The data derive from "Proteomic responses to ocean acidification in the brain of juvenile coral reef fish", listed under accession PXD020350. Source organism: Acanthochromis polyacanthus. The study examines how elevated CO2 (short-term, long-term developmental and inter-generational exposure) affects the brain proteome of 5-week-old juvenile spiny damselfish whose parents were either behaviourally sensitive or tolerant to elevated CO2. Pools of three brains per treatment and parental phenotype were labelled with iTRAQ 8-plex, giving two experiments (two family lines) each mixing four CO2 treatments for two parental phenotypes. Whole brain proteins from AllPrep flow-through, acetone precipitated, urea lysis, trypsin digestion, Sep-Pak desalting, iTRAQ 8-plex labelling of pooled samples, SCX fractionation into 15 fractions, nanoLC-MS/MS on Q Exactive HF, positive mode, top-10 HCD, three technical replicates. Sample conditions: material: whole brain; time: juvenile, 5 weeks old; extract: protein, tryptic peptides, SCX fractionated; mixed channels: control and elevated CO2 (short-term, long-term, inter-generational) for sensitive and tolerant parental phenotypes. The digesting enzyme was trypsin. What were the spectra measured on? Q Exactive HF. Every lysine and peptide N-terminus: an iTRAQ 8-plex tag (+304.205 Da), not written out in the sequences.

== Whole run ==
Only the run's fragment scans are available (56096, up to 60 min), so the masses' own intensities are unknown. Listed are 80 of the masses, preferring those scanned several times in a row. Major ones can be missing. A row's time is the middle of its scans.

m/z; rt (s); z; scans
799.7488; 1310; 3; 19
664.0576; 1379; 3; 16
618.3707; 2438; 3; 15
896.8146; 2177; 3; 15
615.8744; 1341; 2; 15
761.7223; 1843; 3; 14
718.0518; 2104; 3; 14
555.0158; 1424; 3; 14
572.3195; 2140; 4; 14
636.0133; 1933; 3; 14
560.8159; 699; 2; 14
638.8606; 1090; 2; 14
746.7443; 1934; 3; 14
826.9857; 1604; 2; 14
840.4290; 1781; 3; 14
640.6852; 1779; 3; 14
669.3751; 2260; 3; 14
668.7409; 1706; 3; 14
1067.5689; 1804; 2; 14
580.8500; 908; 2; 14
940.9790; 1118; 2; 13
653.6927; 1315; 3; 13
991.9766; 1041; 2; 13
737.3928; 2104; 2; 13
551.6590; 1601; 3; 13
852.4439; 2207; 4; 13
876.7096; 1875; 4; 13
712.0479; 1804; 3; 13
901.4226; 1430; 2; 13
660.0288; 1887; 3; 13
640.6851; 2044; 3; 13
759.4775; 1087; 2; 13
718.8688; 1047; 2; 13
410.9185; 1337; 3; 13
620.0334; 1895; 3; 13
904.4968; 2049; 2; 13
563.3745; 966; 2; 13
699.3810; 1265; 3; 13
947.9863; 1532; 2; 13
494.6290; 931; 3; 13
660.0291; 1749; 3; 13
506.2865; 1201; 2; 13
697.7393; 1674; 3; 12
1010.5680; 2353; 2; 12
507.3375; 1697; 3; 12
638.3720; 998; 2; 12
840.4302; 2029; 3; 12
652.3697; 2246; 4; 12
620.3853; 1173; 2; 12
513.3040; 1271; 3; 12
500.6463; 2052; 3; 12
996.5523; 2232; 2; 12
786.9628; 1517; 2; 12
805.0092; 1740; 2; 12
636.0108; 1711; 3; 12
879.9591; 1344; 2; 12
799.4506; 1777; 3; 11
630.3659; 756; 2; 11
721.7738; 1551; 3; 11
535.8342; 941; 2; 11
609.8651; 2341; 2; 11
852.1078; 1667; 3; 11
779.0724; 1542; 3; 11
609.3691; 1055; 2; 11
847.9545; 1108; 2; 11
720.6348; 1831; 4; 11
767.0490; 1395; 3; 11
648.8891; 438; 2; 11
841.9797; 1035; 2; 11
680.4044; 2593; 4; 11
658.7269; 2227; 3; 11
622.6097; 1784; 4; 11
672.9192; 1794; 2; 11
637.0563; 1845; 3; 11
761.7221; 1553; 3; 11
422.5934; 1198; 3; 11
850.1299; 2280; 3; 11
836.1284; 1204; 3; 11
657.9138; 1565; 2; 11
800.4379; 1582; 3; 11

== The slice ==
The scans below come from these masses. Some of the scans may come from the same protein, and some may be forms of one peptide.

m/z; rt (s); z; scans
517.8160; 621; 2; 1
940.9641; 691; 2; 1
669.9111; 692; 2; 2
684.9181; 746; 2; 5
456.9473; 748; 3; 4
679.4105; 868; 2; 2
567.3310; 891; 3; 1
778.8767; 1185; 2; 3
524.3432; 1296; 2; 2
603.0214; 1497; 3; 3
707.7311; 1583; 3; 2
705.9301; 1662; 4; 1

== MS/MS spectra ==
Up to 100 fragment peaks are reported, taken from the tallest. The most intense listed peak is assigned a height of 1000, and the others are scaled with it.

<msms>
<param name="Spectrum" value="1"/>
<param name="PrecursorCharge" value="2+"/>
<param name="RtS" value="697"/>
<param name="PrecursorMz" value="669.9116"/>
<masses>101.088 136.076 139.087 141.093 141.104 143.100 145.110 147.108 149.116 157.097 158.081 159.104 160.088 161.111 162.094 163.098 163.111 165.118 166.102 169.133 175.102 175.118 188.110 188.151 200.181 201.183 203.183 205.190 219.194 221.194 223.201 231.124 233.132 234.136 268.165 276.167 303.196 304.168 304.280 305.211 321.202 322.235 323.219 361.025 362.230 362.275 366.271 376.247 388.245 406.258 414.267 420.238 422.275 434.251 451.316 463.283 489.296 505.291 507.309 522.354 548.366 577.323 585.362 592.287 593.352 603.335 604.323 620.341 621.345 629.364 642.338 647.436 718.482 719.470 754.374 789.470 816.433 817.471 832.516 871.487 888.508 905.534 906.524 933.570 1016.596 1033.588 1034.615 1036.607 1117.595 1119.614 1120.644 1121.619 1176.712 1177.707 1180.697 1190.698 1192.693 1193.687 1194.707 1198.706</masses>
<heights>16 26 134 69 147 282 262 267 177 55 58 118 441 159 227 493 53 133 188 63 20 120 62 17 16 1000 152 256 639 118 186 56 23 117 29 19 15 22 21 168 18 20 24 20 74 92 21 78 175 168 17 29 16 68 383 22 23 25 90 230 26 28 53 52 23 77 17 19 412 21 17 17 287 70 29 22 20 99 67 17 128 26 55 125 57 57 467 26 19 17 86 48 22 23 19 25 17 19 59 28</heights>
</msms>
Interpretation: TTNPVAK [very high, 98%]
Protein: Talin 2a (A0A3Q1FCU0)
Peak labels:
- 621.35: b3+
- 451.32: y1+
- 718.48: y4+
- 522.35: y2+
- 305.21: whole tag
- 406.26: b1+
- 888.51: b6+
- 933.57: y6+
- 817.47: b5+
- 507.31: b2+
- 603.34: b3-H2O+
- 832.52: y5+
- 268.17: internal PVA
- 593.35: a3+
- 489.30: b2-H2O+
- 789.47: a5+
- 871.49: b6-NH3+
- 604.32: b3-NH3+

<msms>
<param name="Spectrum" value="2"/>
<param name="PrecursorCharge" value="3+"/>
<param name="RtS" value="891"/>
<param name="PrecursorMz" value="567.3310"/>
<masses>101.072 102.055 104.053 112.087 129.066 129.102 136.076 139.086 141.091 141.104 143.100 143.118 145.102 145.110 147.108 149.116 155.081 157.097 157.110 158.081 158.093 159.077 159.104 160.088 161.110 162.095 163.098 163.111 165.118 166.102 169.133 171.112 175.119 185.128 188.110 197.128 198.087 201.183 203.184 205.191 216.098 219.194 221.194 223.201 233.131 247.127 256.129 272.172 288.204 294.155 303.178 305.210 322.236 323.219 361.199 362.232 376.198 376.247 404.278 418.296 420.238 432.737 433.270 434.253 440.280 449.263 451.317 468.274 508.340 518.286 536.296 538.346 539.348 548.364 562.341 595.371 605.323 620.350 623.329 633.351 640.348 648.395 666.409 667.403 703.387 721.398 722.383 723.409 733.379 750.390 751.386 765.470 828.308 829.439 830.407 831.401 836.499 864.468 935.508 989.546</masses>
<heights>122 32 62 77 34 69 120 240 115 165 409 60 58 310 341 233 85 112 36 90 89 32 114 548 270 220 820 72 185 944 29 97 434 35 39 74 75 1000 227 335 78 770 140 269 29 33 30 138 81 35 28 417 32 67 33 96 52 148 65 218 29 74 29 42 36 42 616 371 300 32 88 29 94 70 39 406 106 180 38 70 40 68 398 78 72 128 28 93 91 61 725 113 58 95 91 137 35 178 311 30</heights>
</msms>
Interpretation: GSSSQLAVASGK [very high, 99%]
Protein: Talin 2a (A0A3Q1FCU0)
Peak labels:
- 751.39: b5+
- 451.32: y1+
- 305.21: whole tag
- 595.37: y3+
- 666.41: y4+
- 935.51: b7+
- 508.34: y2+
- 864.47: b6+
- 101.07: Q immonium
- 765.47: y5+
- 605.32: b4-H2O+
- 362.23: b1+
- 733.38: b5-H2O+
- 536.30: b3+
- 216.10: internal ASG
- 198.09: internal ASG-H2O
- 648.40: y4-H2O+
- 449.26: b2+
- 623.33: b4+
- 836.50: y6+
- 518.29: b3-H2O+

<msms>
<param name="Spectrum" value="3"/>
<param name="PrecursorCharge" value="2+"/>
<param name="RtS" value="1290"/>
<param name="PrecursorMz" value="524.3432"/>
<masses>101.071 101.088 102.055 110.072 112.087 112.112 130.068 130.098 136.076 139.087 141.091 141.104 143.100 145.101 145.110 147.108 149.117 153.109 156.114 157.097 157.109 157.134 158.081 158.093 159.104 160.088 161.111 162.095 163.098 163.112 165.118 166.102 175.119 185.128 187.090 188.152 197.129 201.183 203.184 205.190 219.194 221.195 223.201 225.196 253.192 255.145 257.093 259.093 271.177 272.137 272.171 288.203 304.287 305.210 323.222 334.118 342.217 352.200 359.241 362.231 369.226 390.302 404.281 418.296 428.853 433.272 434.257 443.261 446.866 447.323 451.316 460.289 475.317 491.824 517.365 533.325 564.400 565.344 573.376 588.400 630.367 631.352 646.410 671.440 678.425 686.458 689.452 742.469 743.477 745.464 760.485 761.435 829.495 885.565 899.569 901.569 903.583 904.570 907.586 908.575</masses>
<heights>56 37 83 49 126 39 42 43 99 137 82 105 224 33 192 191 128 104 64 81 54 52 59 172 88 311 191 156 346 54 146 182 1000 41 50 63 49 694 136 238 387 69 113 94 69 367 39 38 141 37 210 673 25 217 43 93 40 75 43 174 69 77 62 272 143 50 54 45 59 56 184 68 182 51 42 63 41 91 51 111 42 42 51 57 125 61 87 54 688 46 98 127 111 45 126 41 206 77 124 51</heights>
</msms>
Interpretation: GLITAIR [very high, 99%]
Protein: Talin 2a (A0A3Q1FCU0)
Peak labels:
- 175.12: y1+
- 288.20: y2+
- 475.32: b2+
- 362.23: b1+
- 158.09: y1-NH3+
- 271.18: y2-NH3+
- 112.09: R-NH3 immonium
- 588.40: b3+
- 760.49: b5+
- 689.45: b4+
- 460.29: y4+
- 686.46: y6+
- 671.44: b4-H2O+
- 447.32: a2+
- 157.11: y1-H2O+
- 742.47: b5-H2O+
- 573.38: y5+
- 443.26: y4-NH3+
- 359.24: y3+
- 342.22: y3-NH3+

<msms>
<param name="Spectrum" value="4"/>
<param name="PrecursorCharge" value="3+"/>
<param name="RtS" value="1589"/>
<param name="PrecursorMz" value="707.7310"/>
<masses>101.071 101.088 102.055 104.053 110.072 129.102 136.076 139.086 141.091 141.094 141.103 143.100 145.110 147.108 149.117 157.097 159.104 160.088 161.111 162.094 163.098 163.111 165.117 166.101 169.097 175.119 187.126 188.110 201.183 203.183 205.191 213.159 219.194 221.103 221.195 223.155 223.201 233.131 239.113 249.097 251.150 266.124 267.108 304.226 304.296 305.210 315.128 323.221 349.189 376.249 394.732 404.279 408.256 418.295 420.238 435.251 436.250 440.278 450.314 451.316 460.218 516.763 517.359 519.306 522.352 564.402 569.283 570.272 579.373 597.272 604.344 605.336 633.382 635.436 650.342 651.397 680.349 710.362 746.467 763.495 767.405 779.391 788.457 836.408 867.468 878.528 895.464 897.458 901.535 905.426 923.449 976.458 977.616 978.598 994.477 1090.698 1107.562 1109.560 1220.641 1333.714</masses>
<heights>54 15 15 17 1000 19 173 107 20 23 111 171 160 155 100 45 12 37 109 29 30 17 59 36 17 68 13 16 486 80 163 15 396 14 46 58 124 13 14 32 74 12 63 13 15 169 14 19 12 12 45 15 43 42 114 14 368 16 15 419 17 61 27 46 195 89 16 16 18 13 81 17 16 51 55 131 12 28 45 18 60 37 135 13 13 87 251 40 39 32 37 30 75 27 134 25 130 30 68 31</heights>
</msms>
Interpretation: DVMEGSALLIHEAK [very high, 99%]
Protein: Talin 2a (A0A3Q1FCU0)
Peak labels:
- 110.07: H immonium
- 451.32: y1+
- 522.35: y2+
- 305.21: whole tag
- 788.46: y4+
- 994.48: b7+
- 651.40: y3+
- 1107.56: b8+
- 420.24: b1+
- 1220.64: b9+
- 650.34: b3+
- 519.31: b2+
- 394.73: y4++
- 901.54: y5+
- 923.45: b6+
- 779.39: b4+
- 905.43: b6-H2O+
- 1333.71: b10+
- 976.46: b7-H2O+
- 104.05: M immonium
- 633.38: y3-H2O+
- 102.06: E immonium
- 836.41: b5+

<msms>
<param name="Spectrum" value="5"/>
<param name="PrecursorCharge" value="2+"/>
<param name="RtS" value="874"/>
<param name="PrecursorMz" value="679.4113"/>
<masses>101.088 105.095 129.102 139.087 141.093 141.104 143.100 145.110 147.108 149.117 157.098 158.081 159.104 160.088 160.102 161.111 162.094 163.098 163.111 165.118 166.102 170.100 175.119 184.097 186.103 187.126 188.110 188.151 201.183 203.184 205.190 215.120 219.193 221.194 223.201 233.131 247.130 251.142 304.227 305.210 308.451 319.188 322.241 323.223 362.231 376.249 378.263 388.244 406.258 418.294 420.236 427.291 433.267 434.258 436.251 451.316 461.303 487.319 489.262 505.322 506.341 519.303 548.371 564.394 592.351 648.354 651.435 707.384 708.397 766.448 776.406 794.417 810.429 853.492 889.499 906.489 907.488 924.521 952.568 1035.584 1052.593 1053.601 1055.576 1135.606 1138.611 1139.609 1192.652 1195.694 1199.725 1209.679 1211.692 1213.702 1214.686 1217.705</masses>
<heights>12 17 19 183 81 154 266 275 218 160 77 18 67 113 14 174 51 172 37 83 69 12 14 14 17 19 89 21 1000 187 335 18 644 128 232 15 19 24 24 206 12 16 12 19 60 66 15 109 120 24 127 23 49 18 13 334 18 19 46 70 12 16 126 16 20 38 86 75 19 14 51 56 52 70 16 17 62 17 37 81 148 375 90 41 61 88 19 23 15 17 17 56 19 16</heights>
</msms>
Interpretation: TVSDSIK [high, 90%]
Protein: Talin 2a (A0A3Q1FCU0)
Peak labels:
- 451.32: y1+
- 305.21: whole tag
- 406.26: b1+
- 651.44: y3+
- 707.38: b4+
- 853.49: y5+
- 505.32: b2+
- 907.49: b6+
- 794.42: b5+
- 776.41: b5-H2O+
- 952.57: y6+
- 592.35: b3+
- 487.32: b2-H2O+
- 889.50: b6-H2O+
- 564.39: y2+
- 378.26: a1+
- 766.45: y4+

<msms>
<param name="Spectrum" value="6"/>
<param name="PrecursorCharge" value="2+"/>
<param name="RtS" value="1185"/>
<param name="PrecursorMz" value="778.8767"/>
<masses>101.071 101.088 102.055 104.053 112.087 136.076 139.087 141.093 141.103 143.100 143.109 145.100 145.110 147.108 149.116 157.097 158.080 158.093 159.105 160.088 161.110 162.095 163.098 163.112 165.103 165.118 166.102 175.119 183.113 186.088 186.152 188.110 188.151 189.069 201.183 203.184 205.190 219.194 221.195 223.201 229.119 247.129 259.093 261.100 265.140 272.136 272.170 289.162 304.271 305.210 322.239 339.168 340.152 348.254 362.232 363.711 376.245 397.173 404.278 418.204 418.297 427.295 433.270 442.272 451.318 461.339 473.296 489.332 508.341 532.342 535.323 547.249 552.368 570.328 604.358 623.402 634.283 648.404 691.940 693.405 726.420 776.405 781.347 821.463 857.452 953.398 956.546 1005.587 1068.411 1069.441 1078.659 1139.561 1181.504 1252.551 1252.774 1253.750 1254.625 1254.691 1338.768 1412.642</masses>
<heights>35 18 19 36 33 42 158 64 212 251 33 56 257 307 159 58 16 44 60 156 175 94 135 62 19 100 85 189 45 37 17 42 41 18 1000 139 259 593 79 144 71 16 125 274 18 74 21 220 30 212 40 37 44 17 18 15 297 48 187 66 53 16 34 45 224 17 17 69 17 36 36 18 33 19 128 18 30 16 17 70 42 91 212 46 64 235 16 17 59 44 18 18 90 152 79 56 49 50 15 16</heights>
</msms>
Interpretation: ALDGDFSEENR [very high, 99%]
Protein: Talin 2a (A0A3Q1FCU0)
Peak labels:
- 376.25: b1+
- 953.40: y8+
- 289.16: y2+
- 305.21: whole tag
- 781.35: y6+
- 175.12: y1+
- 604.36: b3+
- 776.41: b5+
- 1181.50: y10+
- 272.14: y2-NH3+
- 489.33: b2+
- 418.20: y3+
- 1068.41: y9+
- 158.09: y1-NH3+
- 112.09: R-NH3 immonium
- 634.28: y5+
- 102.06: E immonium
- 547.25: y4+
- 1139.56: b8+
- 348.25: a1+
- 461.34: a2+

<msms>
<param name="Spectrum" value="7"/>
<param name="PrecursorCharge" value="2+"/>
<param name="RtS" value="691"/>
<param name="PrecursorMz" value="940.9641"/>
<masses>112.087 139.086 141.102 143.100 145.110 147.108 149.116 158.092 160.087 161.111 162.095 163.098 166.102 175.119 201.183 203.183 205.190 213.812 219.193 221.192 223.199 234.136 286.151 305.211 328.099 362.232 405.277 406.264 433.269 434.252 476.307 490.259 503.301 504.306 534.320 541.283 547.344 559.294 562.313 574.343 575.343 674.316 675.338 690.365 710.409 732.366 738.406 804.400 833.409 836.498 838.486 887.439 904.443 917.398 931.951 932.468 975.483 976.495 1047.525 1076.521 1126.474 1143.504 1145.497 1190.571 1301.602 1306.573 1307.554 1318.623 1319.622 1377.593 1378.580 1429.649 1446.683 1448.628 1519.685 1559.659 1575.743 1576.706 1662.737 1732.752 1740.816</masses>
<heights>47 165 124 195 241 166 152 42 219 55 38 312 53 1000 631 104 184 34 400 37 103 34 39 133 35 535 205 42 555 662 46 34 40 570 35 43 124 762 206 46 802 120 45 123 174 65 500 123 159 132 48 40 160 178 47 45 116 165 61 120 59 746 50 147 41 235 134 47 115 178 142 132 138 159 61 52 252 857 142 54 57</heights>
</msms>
Interpretation: GAAAYPENEDQQQR [high, 90%]
Protein: Talin 2a (A0A3Q1FCU0)
Peak labels:
- 175.12: y1+
- 575.34: b4+
- 559.29: y4+
- 1143.50: y9+
- 504.31: b3+
- 433.27: b2+
- 362.23: b1+
- 738.41: b5+
- 1306.57: y10+
- 405.28: a2+
- 917.40: y7+
- 1377.59: y11+
- 710.41: a5+
- 1448.63: y12+
- 1190.57: b9-NH3+
- 305.21: whole tag
- 547.34: a4+
- 674.32: y5+
- 1519.69: y13+
- 1126.47: y9-NH3+
- 112.09: R-NH3 immonium
- 931.95: precursor-H2O++
- 476.31: a3+
- 541.28: y4-H2O+
- 158.09: y1-NH3+
- 286.15: y2-NH3+

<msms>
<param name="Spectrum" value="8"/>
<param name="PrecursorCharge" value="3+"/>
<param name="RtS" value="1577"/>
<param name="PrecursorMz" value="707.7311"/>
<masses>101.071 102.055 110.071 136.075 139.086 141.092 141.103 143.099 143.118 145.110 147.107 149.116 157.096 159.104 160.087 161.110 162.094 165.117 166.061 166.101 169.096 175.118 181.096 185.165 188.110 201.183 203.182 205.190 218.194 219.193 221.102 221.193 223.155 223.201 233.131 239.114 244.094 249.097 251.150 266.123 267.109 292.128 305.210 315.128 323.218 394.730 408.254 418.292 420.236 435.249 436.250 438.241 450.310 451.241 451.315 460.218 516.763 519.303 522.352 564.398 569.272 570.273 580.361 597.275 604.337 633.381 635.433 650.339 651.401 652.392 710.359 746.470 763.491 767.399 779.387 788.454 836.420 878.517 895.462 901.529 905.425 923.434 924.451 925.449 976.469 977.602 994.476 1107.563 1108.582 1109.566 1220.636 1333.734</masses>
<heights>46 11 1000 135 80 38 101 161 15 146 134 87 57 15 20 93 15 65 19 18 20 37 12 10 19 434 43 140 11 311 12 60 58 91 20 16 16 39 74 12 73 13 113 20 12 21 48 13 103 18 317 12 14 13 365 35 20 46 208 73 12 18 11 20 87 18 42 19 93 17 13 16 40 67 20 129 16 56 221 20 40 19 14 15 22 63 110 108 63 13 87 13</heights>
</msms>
The same precursor as scan 4 and at about the same time. Recurring here: scan 4's b9+, b10+, y1+, y2+, y3+, y4+, y4++ and y5+.
Interpretation: DVMEGSALLIHEAK [very high, 99%]
Protein: Talin 2a (A0A3Q1FCU0)
Peak labels:
- 110.07: H immonium
- 451.32: y1+
- 522.35: y2+
- 788.45: y4+
- 305.21: whole tag
- 994.48: b7+
- 1107.56: b8+
- 420.24: b1+
- 651.40: y3+
- 1220.64: b9+
- 519.30: b2+
- 905.43: b6-H2O+
- 976.47: b7-H2O+
- 394.73: y4++
- 901.53: y5+
- 779.39: b4+
- 650.34: b3+
- 923.43: b6+
- 633.38: y3-H2O+
- 836.42: b5+
- 1333.73: b10+
- 102.06: E immonium

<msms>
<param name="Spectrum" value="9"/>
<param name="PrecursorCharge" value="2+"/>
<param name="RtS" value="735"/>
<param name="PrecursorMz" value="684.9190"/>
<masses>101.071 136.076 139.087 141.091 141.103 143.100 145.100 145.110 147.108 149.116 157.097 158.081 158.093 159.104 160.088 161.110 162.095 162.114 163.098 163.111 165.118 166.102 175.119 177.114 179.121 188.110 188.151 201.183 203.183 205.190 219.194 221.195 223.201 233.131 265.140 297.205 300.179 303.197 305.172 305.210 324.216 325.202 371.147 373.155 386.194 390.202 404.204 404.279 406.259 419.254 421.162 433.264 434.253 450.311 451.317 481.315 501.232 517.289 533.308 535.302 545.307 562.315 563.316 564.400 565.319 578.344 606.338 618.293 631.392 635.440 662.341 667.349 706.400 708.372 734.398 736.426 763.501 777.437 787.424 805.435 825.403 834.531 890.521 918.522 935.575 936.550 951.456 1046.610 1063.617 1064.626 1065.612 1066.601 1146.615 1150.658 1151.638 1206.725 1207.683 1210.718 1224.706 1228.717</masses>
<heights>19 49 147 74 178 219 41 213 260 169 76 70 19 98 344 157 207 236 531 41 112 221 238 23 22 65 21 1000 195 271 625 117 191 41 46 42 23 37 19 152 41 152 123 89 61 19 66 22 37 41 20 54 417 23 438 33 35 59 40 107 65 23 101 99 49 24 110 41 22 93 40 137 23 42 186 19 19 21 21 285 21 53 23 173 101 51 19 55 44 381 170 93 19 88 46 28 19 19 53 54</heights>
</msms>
Interpretation: ETAQALK [moderate, 80%]; or ETAQAIK [very low, 15%]
Mass alone cannot separate the I and L versions.
Protein: Talin 2a (A0A3Q1FCU0)
Peak labels (first sequence):
- 451.32: y1+
- 434.25: b1+
- 805.44: b5+
- 734.40: b4+
- 918.52: b6+
- 305.21: whole tag
- 606.34: b3+
- 535.30: b2+
- 935.58: y6+
- 564.40: y2+
- 635.44: y3+
- 517.29: b2-H2O+
- 834.53: y5+
- 406.26: a1+
- 578.34: a3+
- 890.52: a6+
- 706.40: a4+
- 787.42: b5-H2O+
- 777.44: a5+
- 101.07: Q immonium
- 763.50: y4+

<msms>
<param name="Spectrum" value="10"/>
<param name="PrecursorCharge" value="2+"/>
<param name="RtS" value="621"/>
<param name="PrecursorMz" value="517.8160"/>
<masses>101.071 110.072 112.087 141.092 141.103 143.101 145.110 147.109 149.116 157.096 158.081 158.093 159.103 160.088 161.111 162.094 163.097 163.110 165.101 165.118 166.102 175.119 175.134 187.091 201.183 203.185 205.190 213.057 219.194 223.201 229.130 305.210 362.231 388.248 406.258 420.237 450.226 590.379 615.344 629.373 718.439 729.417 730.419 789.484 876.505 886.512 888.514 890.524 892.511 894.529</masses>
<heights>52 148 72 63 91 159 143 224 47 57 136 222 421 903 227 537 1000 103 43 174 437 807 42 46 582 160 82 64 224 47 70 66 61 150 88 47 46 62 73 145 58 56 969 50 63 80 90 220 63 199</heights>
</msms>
Interpretation: TLAQAAR [high, 95%]
Protein: Talin 2a (A0A3Q1FCU0)
Peak labels:
- 175.12: y1+
- 158.09: y1-NH3+
- 629.37: y6+
- 406.26: b1+
- 112.09: R-NH3 immonium
- 229.13: y2-NH3+
- 305.21: whole tag
- 590.38: b3+
- 718.44: b4+
- 101.07: Q immonium
- 789.48: b5+

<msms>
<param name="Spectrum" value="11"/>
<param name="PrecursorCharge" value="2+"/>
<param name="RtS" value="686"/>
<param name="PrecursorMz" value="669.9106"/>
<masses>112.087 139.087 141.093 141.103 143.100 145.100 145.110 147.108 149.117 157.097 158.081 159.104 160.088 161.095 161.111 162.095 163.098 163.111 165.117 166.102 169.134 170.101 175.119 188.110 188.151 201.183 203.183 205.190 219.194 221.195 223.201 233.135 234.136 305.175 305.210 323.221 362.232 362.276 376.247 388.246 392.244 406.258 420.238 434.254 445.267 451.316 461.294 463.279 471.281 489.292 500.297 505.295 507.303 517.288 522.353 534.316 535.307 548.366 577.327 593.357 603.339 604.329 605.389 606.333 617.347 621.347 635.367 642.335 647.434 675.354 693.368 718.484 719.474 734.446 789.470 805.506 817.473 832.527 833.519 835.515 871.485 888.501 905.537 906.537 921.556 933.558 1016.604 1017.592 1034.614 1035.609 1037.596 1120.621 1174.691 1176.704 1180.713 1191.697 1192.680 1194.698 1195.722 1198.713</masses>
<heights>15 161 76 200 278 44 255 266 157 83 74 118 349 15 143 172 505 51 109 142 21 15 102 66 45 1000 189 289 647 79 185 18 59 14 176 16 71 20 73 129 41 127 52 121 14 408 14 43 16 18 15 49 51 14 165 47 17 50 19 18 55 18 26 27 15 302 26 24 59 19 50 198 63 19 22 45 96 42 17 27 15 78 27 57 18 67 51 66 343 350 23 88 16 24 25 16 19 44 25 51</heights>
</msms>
Same precursor as scan 1 and at about the same time. Recurring here: scan 1's b3+, b5+, b6+, y1+, y2+, y4+, y5+ and y6+.
Interpretation: TTNPVAK [high, 95%]
Protein: Talin 2a (A0A3Q1FCU0)
Peak labels:
- 451.32: y1+
- 621.35: b3+
- 718.48: y4+
- 305.21: whole tag
- 522.35: y2+
- 406.26: b1+
- 817.47: b5+
- 888.50: b6+
- 933.56: y6+
- 603.34: b3-H2O+
- 507.30: b2+
- 832.53: y5+
- 789.47: a5+
- 593.36: a3+
- 489.29: b2-H2O+
- 604.33: b3-NH3+
- 871.49: b6-NH3+
Probably co-isolated: ETASPVK/2 at m/z 670.40, with b3+ 606.33, y3+ 647.43, b4+ 693.37, y5+ 805.51

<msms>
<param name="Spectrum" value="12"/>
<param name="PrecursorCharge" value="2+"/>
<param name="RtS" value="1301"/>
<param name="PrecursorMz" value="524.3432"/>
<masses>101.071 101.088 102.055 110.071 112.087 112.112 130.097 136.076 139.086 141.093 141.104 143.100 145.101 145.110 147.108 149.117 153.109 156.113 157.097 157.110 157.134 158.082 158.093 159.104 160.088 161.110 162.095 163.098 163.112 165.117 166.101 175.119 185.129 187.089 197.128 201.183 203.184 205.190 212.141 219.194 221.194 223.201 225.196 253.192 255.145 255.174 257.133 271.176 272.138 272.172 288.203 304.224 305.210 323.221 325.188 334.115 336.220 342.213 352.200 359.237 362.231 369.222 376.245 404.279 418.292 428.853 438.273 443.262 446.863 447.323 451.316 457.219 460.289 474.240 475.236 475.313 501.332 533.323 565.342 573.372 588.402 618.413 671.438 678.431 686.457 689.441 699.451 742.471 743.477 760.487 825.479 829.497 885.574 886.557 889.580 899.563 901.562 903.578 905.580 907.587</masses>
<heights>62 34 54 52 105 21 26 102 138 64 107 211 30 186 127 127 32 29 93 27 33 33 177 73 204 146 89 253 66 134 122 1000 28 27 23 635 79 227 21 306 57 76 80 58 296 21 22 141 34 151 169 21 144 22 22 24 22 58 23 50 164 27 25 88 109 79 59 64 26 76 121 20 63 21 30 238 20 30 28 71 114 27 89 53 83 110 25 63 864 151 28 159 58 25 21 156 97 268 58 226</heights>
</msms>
The same precursor as scan 3 and at about the same time. Shared peaks include that scan's b4+, b5+, y1+, y2+, y3+, y4+, y5+ and y6+.
Interpretation: GLITAIR [very high, 99%]
Protein: Talin 2a (A0A3Q1FCU0)
Peak labels:
- 175.12: y1+
- 475.31: b2+
- 158.09: y1-NH3+
- 288.20: y2+
- 362.23: b1+
- 760.49: b5+
- 271.18: y2-NH3+
- 588.40: b3+
- 689.44: b4+
- 112.09: R-NH3 immonium
- 671.44: b4-H2O+
- 686.46: y6+
- 447.32: a2+
- 573.37: y5+
- 443.26: y4-NH3+
- 742.47: b5-H2O+
- 460.29: y4+
- 342.21: y3-NH3+
- 359.24: y3+
- 157.11: y1-H2O+

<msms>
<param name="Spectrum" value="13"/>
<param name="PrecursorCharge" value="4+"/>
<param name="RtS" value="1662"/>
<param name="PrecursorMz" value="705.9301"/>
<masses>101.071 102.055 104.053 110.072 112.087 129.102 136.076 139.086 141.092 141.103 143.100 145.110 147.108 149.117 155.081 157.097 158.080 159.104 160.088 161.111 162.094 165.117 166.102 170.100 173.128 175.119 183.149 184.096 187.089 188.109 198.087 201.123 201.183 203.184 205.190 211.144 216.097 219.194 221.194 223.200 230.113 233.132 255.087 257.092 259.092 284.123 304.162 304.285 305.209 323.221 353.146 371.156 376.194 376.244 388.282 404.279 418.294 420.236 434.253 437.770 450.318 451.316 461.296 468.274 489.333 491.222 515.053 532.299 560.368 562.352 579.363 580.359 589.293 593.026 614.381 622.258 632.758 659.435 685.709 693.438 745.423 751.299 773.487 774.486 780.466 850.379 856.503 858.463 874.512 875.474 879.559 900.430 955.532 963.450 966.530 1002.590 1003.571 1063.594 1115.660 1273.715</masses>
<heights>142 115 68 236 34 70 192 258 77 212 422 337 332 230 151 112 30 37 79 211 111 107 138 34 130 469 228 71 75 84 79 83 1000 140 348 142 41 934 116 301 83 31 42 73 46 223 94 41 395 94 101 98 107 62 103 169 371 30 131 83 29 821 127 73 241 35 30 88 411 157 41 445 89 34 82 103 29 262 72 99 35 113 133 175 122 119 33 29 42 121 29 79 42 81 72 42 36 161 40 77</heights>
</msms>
Interpretation: LAAVNTQLKPLPGESLEK [very high, 99%]
Protein: Talin 2a (A0A3Q1FCU0)
Peak labels:
- 451.32: y1+
- 580.36: y2+
- 560.37: b3+
- 305.21: whole tag
- 418.29: b1+
- 659.44: b4+
- 489.33: b2+
- 284.12: internal PGE
- 774.49: b9++
- 1063.59: y7+
- 562.35: y2-H2O+
- 101.07: Q immonium
- 773.49: b5+
- 780.47: y4+
- 102.06: E immonium
- 693.44: y3+
- 371.16: internal PGES
- 532.30: y7++
- 1273.72: y9+
- 966.53: y6+
- 874.51: b6+
- 1002.59: b7+
- 1115.66: b8+
- 856.50: b6-H2O+
- 879.56: b11++

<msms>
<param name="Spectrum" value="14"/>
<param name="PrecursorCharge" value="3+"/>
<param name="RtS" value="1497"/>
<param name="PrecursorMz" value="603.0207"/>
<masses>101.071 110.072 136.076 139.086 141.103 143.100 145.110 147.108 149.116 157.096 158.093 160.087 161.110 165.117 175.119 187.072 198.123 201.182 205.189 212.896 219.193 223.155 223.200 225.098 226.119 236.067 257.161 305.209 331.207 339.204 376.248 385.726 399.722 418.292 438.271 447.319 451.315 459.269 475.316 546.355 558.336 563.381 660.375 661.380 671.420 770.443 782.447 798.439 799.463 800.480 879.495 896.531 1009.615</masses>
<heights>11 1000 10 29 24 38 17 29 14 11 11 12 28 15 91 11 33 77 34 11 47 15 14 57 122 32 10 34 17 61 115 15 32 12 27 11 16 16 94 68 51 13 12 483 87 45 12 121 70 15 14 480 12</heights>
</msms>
Interpretation: AVADHIPQLVQGVR [very high, 99%]
Protein: Talin 2a (A0A3Q1FCU0)
Peak labels:
- 110.07: H immonium
- 661.38: b4+
- 896.53: y8+
- 226.12: internal PQ
- 798.44: b5+
- 376.25: b1+
- 475.32: b2+
- 175.12: y1+
- 671.42: y6+
- 546.36: b3+
- 339.20: internal IPQ
- 558.34: y5+
- 770.44: a5+
- 198.12: internal PQ-CO
- 399.72: b5++
- 438.27: internal PQLV
- 331.21: y3+
- 459.27: y4+
- 879.50: y8-NH3+
- 1009.62: y9+
- 782.45: y7-NH3+
- 101.07: Q immonium
- 158.09: y1-NH3+
- 157.10: internal GV
- 187.07: internal AD
- 447.32: a2+
- 257.16: y2-NH3+

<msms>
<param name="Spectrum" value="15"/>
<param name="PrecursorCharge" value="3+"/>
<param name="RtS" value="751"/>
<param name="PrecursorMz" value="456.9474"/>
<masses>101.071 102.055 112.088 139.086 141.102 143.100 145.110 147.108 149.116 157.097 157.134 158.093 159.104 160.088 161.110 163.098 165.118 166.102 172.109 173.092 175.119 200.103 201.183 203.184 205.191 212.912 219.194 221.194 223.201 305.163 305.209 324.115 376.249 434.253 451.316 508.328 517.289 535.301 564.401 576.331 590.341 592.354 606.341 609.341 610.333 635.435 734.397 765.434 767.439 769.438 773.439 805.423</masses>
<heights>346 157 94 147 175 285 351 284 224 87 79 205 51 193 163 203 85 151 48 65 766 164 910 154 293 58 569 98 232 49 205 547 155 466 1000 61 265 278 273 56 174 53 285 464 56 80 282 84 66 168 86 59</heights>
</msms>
Interpretation: ETAQALK [moderate, 80%]; or ETAQAIK [very low, 15%]
Mass alone cannot separate the I and L versions.
Protein: Talin 2a (A0A3Q1FCU0)
Peak labels (first sequence):
- 451.32: y1+
- 434.25: b1+
- 101.07: Q immonium
- 606.34: b3+
- 734.40: b4+
- 535.30: b2+
- 564.40: y2+
- 517.29: b2-H2O+
- 305.21: whole tag
- 102.06: E immonium
- 635.44: y3+
- 805.42: b5+

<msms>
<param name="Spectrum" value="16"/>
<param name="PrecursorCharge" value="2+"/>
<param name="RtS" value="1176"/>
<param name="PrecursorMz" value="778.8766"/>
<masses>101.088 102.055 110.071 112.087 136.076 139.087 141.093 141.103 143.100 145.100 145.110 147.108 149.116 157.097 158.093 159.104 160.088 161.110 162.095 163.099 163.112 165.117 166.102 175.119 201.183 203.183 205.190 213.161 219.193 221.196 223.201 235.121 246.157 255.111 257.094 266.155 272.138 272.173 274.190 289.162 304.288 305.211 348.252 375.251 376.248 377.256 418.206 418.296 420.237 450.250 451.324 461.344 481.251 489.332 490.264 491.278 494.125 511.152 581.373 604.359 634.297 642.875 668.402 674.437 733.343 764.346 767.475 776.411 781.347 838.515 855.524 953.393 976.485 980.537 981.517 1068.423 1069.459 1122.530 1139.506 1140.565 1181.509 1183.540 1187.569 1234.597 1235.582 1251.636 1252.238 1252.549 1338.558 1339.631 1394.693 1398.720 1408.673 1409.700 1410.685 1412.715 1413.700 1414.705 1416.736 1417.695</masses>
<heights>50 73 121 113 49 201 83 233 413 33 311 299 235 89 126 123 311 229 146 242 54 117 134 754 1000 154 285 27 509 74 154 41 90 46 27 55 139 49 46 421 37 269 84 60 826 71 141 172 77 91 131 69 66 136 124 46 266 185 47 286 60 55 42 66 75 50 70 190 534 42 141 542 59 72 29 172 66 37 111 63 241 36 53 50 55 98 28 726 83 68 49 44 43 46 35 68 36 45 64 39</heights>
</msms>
The same precursor as scan 6 and at about the same time. Shared peaks include scan 6's b5+, y1+, y2+, y3+, y6+, y8+, y9+ and y10+.
Interpretation: ALDGDFSEENR [very high, 99%]
Protein: Talin 2a (A0A3Q1FCU0)
Peak labels:
- 376.25: b1+
- 175.12: y1+
- 953.39: y8+
- 781.35: y6+
- 289.16: y2+
- 604.36: b3+
- 305.21: whole tag
- 1181.51: y10+
- 776.41: b5+
- 1068.42: y9+
- 418.21: y3+
- 272.14: y2-NH3+
- 489.33: b2+
- 158.09: y1-NH3+
- 112.09: R-NH3 immonium
- 348.25: a1+
- 102.06: E immonium
- 461.34: a2+

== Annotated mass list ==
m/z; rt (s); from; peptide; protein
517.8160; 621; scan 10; TLAQAAR; Talin 2a (A0A3Q1FCU0)
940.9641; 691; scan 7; GAAAYPENEDQQQR; Talin 2a (A0A3Q1FCU0)
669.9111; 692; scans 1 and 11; TTNPVAK; Talin 2a (A0A3Q1FCU0)
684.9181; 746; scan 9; ETAQALK (I or L uncertain); Talin 2a (A0A3Q1FCU0)
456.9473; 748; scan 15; ETAQALK (I or L uncertain); Talin 2a (A0A3Q1FCU0)
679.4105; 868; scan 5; TVSDSIK; Talin 2a (A0A3Q1FCU0)
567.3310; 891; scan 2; GSSSQLAVASGK; Talin 2a (A0A3Q1FCU0)
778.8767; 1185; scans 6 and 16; ALDGDFSEENR; Talin 2a (A0A3Q1FCU0)
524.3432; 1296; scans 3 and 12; GLITAIR; Talin 2a (A0A3Q1FCU0)
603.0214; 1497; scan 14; AVADHIPQLVQGVR; Talin 2a (A0A3Q1FCU0)
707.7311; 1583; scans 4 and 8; DVMEGSALLIHEAK; Talin 2a (A0A3Q1FCU0)
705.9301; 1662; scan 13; LAAVNTQLKPLPGESLEK; Talin 2a (A0A3Q1FCU0)

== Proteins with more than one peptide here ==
- Scans 1, 2, 3, 4, 5, 6, 7, 8, 9, 10, 11, 12, 13, 14, 15 and 16: 11 peptides of Talin 2a (A0A3Q1FCU0). These scans cover residues 879-892, 960-973, 1071-1088, 1125-1138, 1159-1172, 1264-1275, 1518-1524, 1547-1557 and 1641-1654 of its 2542 residues.